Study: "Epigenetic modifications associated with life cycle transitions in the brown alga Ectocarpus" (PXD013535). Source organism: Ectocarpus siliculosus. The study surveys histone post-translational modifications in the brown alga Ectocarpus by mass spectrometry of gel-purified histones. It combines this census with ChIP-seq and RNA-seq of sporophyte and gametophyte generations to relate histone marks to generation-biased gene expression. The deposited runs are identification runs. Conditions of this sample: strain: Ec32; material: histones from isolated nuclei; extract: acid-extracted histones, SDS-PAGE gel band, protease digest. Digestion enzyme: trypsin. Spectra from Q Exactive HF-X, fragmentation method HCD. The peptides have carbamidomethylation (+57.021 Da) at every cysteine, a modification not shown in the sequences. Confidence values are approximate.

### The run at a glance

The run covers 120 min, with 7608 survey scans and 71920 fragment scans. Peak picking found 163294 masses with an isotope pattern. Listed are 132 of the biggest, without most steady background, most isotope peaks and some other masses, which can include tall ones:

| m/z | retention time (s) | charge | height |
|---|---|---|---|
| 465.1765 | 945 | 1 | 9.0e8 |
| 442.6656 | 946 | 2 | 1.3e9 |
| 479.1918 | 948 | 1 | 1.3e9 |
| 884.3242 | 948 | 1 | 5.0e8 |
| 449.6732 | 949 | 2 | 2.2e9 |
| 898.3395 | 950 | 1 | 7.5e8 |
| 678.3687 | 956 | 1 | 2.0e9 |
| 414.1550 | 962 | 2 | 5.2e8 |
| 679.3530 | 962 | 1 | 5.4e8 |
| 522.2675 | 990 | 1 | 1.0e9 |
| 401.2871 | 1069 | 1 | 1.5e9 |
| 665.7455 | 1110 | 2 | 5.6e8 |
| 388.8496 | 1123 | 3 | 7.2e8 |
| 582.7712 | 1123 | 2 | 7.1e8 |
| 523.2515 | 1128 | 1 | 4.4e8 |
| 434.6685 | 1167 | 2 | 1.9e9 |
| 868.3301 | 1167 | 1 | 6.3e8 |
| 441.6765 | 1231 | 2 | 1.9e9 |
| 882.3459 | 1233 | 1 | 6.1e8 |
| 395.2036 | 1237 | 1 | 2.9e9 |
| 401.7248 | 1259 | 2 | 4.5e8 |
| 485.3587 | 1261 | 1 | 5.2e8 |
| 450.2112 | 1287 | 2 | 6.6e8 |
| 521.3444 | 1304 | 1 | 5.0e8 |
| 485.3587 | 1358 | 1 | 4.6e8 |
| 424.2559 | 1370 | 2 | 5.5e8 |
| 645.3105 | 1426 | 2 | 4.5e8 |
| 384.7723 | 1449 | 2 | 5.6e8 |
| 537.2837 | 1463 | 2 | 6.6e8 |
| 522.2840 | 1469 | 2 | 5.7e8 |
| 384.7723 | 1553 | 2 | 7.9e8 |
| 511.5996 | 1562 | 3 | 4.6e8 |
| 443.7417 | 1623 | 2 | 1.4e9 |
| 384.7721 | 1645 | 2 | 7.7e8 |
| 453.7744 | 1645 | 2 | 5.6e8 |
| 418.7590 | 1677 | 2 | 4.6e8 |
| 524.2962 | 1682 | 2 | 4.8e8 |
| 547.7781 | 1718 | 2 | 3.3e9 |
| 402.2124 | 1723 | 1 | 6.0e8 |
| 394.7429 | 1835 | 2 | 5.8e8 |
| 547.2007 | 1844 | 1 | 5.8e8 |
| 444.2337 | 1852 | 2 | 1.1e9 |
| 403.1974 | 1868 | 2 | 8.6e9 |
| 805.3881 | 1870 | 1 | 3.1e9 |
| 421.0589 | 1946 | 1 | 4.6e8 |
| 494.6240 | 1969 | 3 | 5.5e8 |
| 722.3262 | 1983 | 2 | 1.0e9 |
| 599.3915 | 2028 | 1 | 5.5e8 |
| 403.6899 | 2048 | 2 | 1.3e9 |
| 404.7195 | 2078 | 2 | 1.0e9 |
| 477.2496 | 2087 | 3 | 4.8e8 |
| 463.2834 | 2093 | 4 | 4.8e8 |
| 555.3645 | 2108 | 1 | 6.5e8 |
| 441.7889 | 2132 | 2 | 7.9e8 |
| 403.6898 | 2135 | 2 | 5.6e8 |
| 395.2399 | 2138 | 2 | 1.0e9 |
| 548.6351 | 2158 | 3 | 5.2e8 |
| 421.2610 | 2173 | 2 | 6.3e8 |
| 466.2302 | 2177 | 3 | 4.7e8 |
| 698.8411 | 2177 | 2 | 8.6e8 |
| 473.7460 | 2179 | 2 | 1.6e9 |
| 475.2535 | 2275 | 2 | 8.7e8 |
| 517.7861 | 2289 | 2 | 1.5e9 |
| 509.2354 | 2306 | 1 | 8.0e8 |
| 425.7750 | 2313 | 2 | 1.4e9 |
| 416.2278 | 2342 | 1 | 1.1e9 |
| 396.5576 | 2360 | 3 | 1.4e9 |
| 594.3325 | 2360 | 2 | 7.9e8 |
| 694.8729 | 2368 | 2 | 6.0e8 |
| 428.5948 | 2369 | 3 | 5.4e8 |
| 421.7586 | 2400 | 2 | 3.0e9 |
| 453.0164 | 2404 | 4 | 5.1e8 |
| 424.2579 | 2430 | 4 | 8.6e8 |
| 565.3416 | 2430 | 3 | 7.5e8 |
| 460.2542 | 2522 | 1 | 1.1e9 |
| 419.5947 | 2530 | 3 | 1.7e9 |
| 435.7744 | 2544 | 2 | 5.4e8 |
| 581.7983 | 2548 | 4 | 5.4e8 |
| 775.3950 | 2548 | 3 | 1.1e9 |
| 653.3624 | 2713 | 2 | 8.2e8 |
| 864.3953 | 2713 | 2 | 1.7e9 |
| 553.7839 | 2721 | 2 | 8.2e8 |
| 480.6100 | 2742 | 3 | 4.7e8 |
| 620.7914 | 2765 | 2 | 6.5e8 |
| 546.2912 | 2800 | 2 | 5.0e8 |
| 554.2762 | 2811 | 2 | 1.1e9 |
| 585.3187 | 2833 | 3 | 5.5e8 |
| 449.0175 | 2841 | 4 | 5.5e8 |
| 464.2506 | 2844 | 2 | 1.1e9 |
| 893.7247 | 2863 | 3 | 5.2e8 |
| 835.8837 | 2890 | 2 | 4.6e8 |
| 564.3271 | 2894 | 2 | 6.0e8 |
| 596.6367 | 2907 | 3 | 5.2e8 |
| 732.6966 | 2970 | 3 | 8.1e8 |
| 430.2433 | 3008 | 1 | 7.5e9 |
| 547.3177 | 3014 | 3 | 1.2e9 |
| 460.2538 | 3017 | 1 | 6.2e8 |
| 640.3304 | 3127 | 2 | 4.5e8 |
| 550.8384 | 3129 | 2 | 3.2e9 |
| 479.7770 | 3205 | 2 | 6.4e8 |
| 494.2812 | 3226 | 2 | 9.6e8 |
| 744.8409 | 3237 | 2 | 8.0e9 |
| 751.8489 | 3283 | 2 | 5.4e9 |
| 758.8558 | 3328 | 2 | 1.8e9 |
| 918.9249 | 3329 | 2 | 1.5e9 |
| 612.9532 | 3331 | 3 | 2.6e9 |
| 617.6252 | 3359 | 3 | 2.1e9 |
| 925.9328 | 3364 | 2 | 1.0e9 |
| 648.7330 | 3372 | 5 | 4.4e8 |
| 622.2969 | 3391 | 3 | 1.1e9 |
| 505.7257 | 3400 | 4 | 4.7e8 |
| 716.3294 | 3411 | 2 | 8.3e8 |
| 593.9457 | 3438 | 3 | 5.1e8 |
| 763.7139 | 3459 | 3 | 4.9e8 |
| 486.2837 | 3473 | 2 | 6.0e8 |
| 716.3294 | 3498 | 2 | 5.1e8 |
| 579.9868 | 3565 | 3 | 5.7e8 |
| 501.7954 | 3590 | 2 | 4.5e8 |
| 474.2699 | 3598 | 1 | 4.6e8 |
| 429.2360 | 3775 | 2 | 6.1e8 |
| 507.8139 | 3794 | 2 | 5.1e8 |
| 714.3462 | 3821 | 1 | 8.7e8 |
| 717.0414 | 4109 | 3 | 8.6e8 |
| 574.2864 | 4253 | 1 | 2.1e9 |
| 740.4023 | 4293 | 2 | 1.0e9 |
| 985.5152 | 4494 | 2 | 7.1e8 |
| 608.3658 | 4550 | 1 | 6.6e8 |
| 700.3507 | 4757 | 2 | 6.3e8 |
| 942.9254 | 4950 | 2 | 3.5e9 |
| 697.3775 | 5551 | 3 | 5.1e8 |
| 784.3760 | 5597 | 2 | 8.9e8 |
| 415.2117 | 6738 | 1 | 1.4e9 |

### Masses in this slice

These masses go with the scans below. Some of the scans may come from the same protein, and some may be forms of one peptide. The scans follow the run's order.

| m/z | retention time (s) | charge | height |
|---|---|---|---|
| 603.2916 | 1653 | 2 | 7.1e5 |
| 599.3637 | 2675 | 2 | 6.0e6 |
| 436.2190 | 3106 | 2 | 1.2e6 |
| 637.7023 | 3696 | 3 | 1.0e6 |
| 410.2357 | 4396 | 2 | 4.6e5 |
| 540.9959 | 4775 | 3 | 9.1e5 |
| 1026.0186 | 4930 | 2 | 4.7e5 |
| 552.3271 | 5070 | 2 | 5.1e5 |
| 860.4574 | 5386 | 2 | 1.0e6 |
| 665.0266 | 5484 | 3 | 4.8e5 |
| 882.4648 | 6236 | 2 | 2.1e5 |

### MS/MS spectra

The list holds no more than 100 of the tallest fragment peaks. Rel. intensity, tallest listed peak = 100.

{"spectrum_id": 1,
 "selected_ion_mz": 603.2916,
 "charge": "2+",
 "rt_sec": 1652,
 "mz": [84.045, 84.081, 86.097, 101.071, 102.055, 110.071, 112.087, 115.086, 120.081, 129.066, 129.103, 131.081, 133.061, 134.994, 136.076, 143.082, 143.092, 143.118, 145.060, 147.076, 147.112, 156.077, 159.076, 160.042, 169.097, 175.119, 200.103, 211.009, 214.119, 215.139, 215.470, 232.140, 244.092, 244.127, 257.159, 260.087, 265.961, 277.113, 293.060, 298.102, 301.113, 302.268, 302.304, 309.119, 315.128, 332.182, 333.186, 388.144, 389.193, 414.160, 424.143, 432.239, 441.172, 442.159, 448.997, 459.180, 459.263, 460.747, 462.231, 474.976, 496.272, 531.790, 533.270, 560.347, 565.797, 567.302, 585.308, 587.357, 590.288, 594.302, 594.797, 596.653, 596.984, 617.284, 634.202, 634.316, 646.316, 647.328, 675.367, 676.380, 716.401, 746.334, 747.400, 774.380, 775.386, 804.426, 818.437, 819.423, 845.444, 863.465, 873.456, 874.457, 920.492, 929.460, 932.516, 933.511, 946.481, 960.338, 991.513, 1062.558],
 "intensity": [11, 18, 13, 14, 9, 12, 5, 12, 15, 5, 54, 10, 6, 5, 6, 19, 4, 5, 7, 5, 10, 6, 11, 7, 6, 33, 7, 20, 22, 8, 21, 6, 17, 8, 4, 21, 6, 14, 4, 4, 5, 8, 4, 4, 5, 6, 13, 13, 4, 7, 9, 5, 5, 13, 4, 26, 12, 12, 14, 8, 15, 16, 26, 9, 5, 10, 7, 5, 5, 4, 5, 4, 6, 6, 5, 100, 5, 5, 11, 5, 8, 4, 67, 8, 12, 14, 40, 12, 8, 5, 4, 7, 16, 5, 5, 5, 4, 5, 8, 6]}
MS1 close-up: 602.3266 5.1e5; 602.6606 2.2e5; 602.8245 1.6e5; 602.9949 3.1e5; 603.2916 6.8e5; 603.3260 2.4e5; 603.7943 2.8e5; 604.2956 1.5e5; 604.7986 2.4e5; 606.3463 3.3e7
Sequence: SGDQAITAETGR (very high)
Protein: Nucleolar GTP-binding protein 2 (Ngp1, D8LTC1)
Peak assignments: imm E-H2O (84.045); imm L/I (86.097); imm Q (101.071); imm E (102.055); imm R-NH3 (112.087); b2 (145.060); y1 (175.119); y2 (232.140); b3 (260.087); internal GDQ (301.113); internal DQA (315.128); y3 (333.186); b4 (388.144); b5-H2O (441.172); b5-NH3 (442.159); b5 (459.180); y4 (462.231); y5 (533.270); y6-NH3 (617.284); y6 (634.316); y7 (747.400); y8 (818.437); y9-NH3 (929.460); y9 (946.481)

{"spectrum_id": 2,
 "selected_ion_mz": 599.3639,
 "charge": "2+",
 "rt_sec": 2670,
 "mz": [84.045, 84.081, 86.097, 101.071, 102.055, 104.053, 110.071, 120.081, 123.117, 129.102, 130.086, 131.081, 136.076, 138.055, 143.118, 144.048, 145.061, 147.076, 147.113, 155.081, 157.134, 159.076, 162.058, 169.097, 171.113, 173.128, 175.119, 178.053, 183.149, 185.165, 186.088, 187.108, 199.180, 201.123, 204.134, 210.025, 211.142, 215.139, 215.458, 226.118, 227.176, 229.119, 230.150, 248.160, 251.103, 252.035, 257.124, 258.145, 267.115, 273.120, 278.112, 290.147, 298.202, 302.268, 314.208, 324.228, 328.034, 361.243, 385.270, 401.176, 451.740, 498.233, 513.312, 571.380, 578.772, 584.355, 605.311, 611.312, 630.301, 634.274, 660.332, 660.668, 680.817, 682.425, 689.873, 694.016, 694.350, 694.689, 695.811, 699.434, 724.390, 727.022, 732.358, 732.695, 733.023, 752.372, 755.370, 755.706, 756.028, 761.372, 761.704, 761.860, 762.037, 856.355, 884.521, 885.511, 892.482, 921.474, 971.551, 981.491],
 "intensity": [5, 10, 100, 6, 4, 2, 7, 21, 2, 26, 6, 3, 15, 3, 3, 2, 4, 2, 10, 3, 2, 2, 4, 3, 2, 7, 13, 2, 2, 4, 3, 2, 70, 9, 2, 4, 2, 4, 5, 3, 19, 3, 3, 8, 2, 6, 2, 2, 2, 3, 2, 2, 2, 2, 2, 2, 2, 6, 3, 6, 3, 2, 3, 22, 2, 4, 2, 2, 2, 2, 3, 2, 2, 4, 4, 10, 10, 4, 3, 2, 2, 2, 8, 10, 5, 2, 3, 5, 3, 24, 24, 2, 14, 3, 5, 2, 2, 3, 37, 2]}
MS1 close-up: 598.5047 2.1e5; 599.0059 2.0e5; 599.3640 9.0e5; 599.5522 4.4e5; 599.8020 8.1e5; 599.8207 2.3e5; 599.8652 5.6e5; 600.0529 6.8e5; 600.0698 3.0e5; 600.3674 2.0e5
Sequence: LISGQQPILTK (very high)
Protein: 50S ribosomal protein L5, chloroplastic (rpl5, D1J740)
Peak assignments: imm Q-NH3 (84.045); imm K-NH3 (84.081); imm L/I (86.097); imm Q (101.071); y1-H2O (129.102); y1-NH3 (130.086); internal SG (145.061); y1 (147.113); internal IS-CO (173.128); internal PI-CO (183.149); internal GQ (186.088); a2 (199.180); internal IS (201.123); internal PI (211.142); internal LT (215.139); internal QP (226.118); b2 (227.176); y2-H2O (230.150); y2 (248.160); internal QQ (257.124); internal ISG (258.145); internal SGQ (273.120); b3 (314.208); internal PIL (324.228); y3 (361.243); internal SGQQ (401.176); y5 (571.380); y6 (699.434); b7 (724.390); y8 (884.521); y9 (971.551)

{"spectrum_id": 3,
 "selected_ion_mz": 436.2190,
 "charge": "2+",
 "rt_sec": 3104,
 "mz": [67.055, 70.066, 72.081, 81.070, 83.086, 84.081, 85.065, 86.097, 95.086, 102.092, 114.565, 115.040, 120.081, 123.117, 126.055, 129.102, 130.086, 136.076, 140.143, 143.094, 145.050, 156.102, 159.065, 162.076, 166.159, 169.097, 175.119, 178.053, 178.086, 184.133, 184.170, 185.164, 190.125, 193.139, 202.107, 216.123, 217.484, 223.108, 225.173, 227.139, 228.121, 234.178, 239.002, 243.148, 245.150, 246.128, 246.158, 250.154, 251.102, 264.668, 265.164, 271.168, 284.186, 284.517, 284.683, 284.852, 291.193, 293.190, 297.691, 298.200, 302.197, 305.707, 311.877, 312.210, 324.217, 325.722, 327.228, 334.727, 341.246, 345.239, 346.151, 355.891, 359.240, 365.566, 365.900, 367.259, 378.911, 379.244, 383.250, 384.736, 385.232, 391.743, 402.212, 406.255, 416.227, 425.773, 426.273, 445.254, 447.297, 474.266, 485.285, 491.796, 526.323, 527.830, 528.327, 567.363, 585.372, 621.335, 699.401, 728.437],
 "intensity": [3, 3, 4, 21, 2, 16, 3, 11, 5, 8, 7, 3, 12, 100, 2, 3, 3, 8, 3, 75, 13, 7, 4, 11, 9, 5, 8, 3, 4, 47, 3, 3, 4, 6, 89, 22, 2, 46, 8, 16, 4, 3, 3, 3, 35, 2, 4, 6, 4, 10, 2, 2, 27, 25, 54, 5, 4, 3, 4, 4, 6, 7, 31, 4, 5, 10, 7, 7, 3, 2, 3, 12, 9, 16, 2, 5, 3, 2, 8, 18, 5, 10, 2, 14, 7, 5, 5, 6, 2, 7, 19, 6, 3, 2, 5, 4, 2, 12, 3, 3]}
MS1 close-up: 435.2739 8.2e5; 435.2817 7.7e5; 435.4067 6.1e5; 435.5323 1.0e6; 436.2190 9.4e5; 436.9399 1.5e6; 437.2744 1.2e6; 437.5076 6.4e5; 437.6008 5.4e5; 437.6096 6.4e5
Sequence: SYFDIAR (high)
Protein: Dnm1, dynamin-related GTPase involved in mitochondrial division (Dnm1, D7FVF0)
Peak assignments: imm L/I (86.097); imm F (120.081); imm Y (136.076); y1 (175.119); a2 (223.108); y2 (246.158); b2 (251.102); y3 (359.240); y4 (474.266); y5 (621.335)

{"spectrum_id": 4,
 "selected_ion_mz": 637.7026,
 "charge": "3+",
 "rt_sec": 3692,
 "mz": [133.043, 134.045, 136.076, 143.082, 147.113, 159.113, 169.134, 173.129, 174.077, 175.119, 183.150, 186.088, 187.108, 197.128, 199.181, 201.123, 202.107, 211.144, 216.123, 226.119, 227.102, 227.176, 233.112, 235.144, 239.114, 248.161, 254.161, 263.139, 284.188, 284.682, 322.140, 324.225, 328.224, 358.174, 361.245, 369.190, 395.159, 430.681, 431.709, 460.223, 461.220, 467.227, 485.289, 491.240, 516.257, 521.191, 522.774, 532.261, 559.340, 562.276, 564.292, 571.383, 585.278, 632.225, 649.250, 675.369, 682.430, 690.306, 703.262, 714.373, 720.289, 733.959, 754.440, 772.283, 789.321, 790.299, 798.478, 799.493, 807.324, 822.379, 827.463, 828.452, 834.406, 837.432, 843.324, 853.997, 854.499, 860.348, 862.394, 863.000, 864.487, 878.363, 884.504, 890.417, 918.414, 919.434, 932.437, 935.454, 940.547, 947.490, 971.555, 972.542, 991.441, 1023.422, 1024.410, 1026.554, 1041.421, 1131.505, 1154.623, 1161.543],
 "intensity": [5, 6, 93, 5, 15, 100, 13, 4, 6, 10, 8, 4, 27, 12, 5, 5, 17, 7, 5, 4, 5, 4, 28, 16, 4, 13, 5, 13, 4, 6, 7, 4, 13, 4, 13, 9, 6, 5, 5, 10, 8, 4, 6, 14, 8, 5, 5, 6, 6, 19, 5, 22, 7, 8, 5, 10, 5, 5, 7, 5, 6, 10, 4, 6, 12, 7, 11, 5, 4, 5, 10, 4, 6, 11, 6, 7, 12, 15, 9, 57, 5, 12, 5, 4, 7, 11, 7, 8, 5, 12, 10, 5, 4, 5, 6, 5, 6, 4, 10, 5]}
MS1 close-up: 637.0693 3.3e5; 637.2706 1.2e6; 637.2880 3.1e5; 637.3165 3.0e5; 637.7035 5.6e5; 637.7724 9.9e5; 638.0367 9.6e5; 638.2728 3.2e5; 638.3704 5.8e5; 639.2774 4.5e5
Compared with scan 2, the neutral mass is about 713.37 Da heavier. Shared peaks include that scan's y1, y2, y3, y5 and y9. Moved by the same mass: that scan's b2 to 940.547 (b8 here).
Sequence: SVEEIRLISGQQPILTK (very high)
Protein: 50S ribosomal protein L5, chloroplastic (rpl5, D1J740)
Peak assignments: y1 (147.113); a2 (159.113); b2 (187.108); y2 (248.161); internal ILT (328.224); y3 (361.245); y5 (571.383); b6 (714.373); y13 2+ (733.959); y14 2+ (798.478); b7 (827.463); y15-H2O 2+ (853.997); y15-H2O 2+ 13C (854.499); y15 2+ (863.000); b8 (940.547); y9 (971.555)

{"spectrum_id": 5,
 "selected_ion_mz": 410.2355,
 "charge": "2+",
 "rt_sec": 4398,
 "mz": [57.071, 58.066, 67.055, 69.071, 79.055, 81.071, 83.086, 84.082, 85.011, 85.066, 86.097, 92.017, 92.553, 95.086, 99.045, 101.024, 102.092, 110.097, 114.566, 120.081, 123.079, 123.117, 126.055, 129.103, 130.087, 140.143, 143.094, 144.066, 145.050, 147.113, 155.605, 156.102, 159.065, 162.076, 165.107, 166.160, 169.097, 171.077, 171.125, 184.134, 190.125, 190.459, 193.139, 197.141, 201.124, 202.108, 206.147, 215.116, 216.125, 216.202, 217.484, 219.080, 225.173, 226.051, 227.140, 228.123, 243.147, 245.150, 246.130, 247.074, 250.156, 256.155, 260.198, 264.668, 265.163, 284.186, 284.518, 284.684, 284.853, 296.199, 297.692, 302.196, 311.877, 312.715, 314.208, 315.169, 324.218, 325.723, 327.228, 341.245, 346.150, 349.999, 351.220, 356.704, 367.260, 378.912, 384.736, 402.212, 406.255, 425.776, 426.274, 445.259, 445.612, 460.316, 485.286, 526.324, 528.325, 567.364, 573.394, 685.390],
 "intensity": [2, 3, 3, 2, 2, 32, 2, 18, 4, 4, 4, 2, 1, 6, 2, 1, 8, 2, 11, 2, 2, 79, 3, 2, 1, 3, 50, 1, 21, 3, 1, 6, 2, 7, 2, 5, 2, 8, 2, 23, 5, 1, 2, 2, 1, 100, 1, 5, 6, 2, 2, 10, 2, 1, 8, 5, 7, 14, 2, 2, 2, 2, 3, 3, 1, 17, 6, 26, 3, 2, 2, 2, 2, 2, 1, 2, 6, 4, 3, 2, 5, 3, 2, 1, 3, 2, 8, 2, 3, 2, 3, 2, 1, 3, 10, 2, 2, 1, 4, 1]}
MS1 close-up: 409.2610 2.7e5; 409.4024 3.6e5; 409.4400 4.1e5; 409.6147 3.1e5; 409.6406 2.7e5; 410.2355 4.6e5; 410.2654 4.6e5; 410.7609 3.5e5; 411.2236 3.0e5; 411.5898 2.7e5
Sequence: DMLSLLK (high)
Protein: Dnm1, dynamin-related GTPase involved in mitochondrial division (Dnm1, D7FVF0)
Peak assignments: imm K-NH3 (84.082); imm L/I (86.097); y1-H2O (129.103); y1-NH3 (130.087); y1 (147.113); a2 (219.080); b2 (247.074); y2 (260.198); y4 (460.316); y5 (573.394)

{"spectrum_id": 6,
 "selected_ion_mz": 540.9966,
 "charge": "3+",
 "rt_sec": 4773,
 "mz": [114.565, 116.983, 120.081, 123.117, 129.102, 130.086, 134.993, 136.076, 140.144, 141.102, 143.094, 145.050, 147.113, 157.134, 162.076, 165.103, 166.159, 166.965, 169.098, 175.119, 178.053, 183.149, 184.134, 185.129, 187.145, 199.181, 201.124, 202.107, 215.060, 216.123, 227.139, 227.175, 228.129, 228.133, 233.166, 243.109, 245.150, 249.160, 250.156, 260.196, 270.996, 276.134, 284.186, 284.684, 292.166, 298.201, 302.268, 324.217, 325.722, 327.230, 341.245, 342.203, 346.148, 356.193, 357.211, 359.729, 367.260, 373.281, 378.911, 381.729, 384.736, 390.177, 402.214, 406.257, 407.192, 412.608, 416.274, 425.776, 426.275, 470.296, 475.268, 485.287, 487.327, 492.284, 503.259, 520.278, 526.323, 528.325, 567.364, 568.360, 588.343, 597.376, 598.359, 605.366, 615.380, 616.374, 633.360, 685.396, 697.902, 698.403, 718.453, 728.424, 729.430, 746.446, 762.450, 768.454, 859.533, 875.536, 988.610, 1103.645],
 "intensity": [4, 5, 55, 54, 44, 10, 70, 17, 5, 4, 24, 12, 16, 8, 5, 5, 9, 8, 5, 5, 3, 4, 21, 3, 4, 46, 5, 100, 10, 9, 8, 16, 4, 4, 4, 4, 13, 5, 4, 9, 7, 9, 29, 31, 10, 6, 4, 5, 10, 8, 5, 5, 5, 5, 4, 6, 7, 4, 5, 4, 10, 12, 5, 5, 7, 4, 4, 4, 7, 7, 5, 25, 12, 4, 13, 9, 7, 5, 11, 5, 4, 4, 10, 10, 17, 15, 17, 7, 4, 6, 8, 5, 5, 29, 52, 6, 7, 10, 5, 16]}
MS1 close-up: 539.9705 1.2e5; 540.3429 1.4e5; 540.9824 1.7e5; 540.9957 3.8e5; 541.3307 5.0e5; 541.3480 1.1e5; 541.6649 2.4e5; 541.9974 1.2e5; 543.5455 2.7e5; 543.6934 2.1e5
Sequence: LLYKDLIFQNLIK (very high)
Protein: 50S ribosomal protein L5, chloroplastic (rpl5, D1J740)
Peak assignments: imm F (120.081); y1-H2O (129.102); y1-NH3 (130.086); imm Y (136.076); y1 (147.113); y3 2+ (187.145); a2 (199.181); b2 (227.175); y2 (260.196); internal DLI (342.203); internal QNL (356.193); internal KDL (357.211); y3 (373.281); y6 2+ (381.729); internal FQN (390.177); internal YKD (407.192); y4-NH3 (470.296); y4 (487.327); internal IFQN (503.259); internal LYKD (520.278); y5-NH3 (598.359); a5 (605.366); y5 (615.380); y10 2+ (616.374); b5 (633.360); y11 2+ (697.902); y11 2+ 13C (698.403); a6 (718.453); b6 (746.446); y6 (762.450); b7 (859.533); y7 (875.536); y9 (1103.645)

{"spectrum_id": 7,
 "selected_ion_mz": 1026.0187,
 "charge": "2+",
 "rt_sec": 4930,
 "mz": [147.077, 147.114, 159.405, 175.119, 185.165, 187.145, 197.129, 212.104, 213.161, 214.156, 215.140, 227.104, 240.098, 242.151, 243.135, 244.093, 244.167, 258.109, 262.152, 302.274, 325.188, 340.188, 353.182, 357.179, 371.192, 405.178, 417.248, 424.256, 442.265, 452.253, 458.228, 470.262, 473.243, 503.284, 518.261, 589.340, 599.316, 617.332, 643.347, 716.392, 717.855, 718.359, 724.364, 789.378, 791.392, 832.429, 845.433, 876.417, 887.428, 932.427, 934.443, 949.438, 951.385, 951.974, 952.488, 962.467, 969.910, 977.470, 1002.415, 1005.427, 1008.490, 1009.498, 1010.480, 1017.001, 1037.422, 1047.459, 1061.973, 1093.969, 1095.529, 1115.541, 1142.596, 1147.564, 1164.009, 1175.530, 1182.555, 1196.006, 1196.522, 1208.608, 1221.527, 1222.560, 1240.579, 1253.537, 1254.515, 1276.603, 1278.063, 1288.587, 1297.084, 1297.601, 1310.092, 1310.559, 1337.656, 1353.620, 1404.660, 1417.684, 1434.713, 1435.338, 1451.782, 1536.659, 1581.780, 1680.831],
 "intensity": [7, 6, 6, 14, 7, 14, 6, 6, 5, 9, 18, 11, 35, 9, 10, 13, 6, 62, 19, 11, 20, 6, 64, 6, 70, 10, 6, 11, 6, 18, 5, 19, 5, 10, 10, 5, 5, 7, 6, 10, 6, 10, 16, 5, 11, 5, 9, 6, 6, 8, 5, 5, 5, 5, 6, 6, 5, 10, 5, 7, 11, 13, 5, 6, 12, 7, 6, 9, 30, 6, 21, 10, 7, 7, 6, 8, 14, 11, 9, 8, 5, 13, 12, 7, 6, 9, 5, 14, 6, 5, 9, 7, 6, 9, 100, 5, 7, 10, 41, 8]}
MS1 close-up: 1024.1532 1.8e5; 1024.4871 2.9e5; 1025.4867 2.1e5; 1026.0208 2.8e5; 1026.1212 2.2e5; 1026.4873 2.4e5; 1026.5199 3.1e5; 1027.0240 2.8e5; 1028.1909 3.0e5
Sequence: EQLVFPEISYENVDQIK (very high)
Protein: 50S ribosomal protein L5, chloroplastic (rpl5, D1J740)
Peak assignments: y1 (147.114); internal LV-CO (185.165); internal LV (213.161); internal QL-CO (214.156); internal EI-CO (215.140); internal PE (227.104); b2-H2O (240.098); internal QL (242.151); internal EI (243.135); internal EN (244.093); b2 (258.109); internal PEI (340.188); b3-H2O (353.182); internal DQI (357.179); b3 (371.192); a4 (442.265); b4-H2O (452.253); b4 (470.262); y4 (503.284); b5-H2O (599.316); b5 (617.332); y6 (716.392); y12 2+ (717.855); y12 2+ 13C (718.359); y13 2+ (791.392); y14-NH3 2+ (832.429); y7 (845.433); y16-H2O 2+ (952.488); y8 (1008.490); y8 13C (1009.498); parent-H2O 2+ (1017.001); y9 (1095.529); y10 (1208.608); y11 (1337.656); y12-NH3 (1417.684); y12 (1434.713); y13 (1581.780); y14 (1680.831)

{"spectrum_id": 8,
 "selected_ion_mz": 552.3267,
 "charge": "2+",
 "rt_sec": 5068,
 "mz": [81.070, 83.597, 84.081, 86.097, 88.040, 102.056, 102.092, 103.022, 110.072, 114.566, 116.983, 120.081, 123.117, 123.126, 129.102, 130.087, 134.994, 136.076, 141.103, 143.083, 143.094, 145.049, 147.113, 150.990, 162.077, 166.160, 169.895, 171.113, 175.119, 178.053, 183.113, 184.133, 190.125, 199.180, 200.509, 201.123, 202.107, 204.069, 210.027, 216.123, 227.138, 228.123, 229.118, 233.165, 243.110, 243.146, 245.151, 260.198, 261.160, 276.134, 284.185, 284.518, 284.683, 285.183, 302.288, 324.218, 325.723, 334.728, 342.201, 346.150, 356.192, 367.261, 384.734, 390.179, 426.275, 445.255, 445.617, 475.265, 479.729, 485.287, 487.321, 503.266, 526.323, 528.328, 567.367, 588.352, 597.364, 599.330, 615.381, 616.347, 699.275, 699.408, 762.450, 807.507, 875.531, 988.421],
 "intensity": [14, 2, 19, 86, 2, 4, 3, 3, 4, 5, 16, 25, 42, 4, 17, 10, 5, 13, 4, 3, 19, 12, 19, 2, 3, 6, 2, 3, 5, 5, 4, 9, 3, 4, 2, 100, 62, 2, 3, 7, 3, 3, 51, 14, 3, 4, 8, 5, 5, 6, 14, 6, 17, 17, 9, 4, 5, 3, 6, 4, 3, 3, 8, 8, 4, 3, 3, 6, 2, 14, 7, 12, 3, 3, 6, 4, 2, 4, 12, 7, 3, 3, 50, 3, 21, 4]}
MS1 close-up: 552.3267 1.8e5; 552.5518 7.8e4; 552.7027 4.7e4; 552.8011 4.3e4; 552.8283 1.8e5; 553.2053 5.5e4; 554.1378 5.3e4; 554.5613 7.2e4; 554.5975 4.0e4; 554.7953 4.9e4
Against scan 6, the neutral mass is about 517.33 Da lighter. Recurring here: that scan's y1, y2, y4, y5, y6 and y7. Shifted by that mass: that scan's b6 to 229.118 (b2 here), b7 to 342.201 (b3 here).
Sequence: DLIFQNLIK (very high)
Protein: 50S ribosomal protein L5, chloroplastic (rpl5, D1J740)
Peak assignments: imm K-NH3 (84.081); imm L/I (86.097); a1 (88.040); imm F (120.081); y1-H2O (129.102); y1-NH3 (130.087); y1 (147.113); a2 (201.123); b2 (229.118); internal IF-CO (233.165); internal QN (243.110); y2 (260.198); internal IF (261.160); internal FQ (276.134); b3 (342.201); internal QNL (356.192); internal FQN (390.179); y4 (487.321); y5 (615.381); y6 (762.450); y7 (875.531)

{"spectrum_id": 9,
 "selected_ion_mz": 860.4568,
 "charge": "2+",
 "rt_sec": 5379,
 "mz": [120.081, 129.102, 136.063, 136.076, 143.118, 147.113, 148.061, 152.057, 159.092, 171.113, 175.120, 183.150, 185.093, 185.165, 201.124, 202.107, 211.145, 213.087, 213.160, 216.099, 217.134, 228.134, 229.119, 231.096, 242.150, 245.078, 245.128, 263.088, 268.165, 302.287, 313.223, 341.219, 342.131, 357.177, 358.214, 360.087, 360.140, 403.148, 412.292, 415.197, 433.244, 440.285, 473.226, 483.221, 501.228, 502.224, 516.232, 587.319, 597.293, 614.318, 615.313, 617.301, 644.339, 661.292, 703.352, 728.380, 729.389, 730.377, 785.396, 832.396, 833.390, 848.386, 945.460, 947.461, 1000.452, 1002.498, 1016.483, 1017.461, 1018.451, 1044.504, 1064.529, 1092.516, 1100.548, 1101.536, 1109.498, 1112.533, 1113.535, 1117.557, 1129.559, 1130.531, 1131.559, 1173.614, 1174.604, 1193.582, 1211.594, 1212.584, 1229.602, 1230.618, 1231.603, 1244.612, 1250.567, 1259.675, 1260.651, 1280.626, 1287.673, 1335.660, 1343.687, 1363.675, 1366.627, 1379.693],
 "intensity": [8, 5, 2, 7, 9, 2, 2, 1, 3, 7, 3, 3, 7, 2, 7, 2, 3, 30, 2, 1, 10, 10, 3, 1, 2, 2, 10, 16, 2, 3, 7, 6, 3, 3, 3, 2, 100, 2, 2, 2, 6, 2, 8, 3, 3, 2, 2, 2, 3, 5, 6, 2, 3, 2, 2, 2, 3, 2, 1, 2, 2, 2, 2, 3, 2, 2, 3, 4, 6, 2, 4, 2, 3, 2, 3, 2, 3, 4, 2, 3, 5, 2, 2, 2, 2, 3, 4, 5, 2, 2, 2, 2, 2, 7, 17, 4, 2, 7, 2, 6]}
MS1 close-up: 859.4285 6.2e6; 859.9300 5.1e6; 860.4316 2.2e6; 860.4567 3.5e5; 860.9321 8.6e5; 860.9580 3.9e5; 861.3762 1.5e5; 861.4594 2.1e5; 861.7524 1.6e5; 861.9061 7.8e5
Sequence: AVGIVSEVRDFNPFLG (high)
Protein: Dnm1, dynamin-related GTPase involved in mitochondrial division (Dnm1, D7FVF0)
Peak assignments: imm F (120.081); a2 (143.118); b2 (171.113); b3 (228.134); a4 (313.223); b4 (341.219); a5 (412.292); y4 (433.244); b5 (440.285); b11 2+ (587.319); y10 2+ (597.293); b12 2+ (644.339); y8-H2O (947.461); b11 (1173.614); y10 (1193.582); a12 (1259.675); y11 (1280.626); b12 (1287.673); y12 (1379.693)

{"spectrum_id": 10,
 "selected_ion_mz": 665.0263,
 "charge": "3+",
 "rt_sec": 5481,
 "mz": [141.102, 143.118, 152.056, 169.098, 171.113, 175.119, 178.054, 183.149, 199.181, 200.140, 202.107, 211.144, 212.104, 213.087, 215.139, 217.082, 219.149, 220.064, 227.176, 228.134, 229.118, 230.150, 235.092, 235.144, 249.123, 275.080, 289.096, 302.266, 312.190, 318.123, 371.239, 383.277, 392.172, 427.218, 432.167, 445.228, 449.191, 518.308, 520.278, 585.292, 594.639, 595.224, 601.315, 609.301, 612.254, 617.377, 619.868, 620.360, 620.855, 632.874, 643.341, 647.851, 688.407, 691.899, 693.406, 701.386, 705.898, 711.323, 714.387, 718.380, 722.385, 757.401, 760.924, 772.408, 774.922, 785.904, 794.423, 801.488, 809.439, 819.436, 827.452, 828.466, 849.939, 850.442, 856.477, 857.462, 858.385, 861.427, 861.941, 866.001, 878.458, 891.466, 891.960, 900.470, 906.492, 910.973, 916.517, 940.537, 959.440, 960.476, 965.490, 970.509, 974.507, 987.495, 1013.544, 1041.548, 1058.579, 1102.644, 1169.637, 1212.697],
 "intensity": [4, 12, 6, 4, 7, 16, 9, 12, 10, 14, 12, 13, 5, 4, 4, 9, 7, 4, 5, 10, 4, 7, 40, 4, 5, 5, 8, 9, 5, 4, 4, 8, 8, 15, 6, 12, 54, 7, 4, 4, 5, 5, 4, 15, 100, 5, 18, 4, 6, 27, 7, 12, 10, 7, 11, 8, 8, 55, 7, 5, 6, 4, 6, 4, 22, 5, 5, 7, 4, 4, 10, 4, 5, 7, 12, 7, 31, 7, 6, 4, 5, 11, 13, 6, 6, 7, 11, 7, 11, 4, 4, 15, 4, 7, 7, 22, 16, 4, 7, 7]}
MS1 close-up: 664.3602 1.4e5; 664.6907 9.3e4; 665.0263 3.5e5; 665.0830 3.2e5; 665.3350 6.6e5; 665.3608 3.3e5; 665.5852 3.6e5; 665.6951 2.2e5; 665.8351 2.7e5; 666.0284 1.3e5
Sequence: TKNEGIALLKEFGFPLTD (high)
Protein: 50S ribosomal protein L5, chloroplastic (rpl5, D1J740)
Peak assignments: y2-H2O (217.082); b2 (230.150); y2 (235.092); y4-H2O (427.218); y4 (445.228); b6 (643.341); b13 2+ (701.386); b7 (714.387); y14 2+ (760.924); b14 2+ (774.922); b8-H2O (809.439); b8 (827.452); b9 (940.537)

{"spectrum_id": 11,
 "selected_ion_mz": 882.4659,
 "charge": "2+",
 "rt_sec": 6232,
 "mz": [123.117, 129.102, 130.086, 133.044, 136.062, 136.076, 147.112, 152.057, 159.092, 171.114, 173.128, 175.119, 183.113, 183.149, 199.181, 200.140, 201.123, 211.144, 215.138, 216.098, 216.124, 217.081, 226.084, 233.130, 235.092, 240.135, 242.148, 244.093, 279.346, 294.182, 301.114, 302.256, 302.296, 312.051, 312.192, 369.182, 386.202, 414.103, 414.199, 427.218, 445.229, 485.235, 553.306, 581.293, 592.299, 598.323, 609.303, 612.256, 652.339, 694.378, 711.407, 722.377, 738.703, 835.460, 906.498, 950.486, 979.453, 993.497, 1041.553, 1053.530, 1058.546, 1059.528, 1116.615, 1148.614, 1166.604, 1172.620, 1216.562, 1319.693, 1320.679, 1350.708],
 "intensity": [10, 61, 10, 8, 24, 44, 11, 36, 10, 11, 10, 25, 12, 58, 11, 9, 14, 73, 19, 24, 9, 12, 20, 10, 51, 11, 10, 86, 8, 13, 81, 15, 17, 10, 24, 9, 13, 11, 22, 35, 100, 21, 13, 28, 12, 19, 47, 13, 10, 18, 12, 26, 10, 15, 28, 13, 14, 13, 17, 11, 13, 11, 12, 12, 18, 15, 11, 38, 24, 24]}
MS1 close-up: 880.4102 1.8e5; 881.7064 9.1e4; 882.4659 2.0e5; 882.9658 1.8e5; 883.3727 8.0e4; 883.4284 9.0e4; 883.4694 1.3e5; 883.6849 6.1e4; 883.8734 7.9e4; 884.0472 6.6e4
Compared with scan 10, this peptide measures about 229.14 Da lighter. Recurring here: scan 10's y2 and y4. Shifted by that mass: that scan's b6 to 414.199 (b4 here), b7 to 485.235 (b5 here), b8 to 598.323 (b6 here), b9 to 711.407 (b7 here).
Sequence: NEGIALLKEFGFPLTD (very high)
Protein: 50S ribosomal protein L5, chloroplastic (rpl5, D1J740)
Peak assignments: internal GI (171.114); internal PL-CO (183.149); internal PL (211.144); internal LT (215.138); a2 (216.098); y2-H2O (217.081); b2-H2O (226.084); y2 (235.092); internal GIA (242.148); b2 (244.093); internal PLT-H2O (294.182); b3 (301.114); internal PLT (312.192); a4 (386.202); b4 (414.199); y4-H2O (427.218); y4 (445.229); b5 (485.235); b6-NH3 (581.293); y5 (592.299); b6 (598.323); b7-NH3 (694.378); b7 (711.407); y9 (1053.530); y10-H2O (1148.614); y10 (1166.604); b11 (1172.620); b12 (1319.693); y12 (1350.708)

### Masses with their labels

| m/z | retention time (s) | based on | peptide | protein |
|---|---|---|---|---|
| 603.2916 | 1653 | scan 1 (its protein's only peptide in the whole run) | SGDQAITAETGR | Ngp1 (rests on one peptide) |
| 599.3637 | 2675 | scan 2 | LISGQQPILTK | rpl5 |
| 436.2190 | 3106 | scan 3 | SYFDIAR | Dnm1 |
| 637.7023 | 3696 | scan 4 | SVEEIRLISGQQPILTK | rpl5 |
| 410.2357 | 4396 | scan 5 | DMLSLLK | Dnm1 |
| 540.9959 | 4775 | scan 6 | LLYKDLIFQNLIK | rpl5 |
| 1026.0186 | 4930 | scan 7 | EQLVFPEISYENVDQIK | rpl5 |
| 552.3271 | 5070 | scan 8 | DLIFQNLIK | rpl5 |
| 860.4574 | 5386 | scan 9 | AVGIVSEVRDFNPFLG | Dnm1 |
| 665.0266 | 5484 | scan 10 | TKNEGIALLKEFGFPLTD | rpl5 |
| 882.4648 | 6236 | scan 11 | NEGIALLKEFGFPLTD | rpl5 |

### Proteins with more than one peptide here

- Scans 2, 4, 6, 7, 8, 10 and 11: 7 peptides of 50S ribosomal protein L5, chloroplastic (rpl5, D1J740). These scans cover residues 14-26, 61-77, 142-158 and 170-187 of its 187 residues.
- Scans 3, 5 and 9: 3 peptides of Dnm1, dynamin-related GTPase involved in mitochondrial division (Dnm1, D7FVF0). These scans cover residues 762-768, 824-830 and 832-847 of its 847 residues.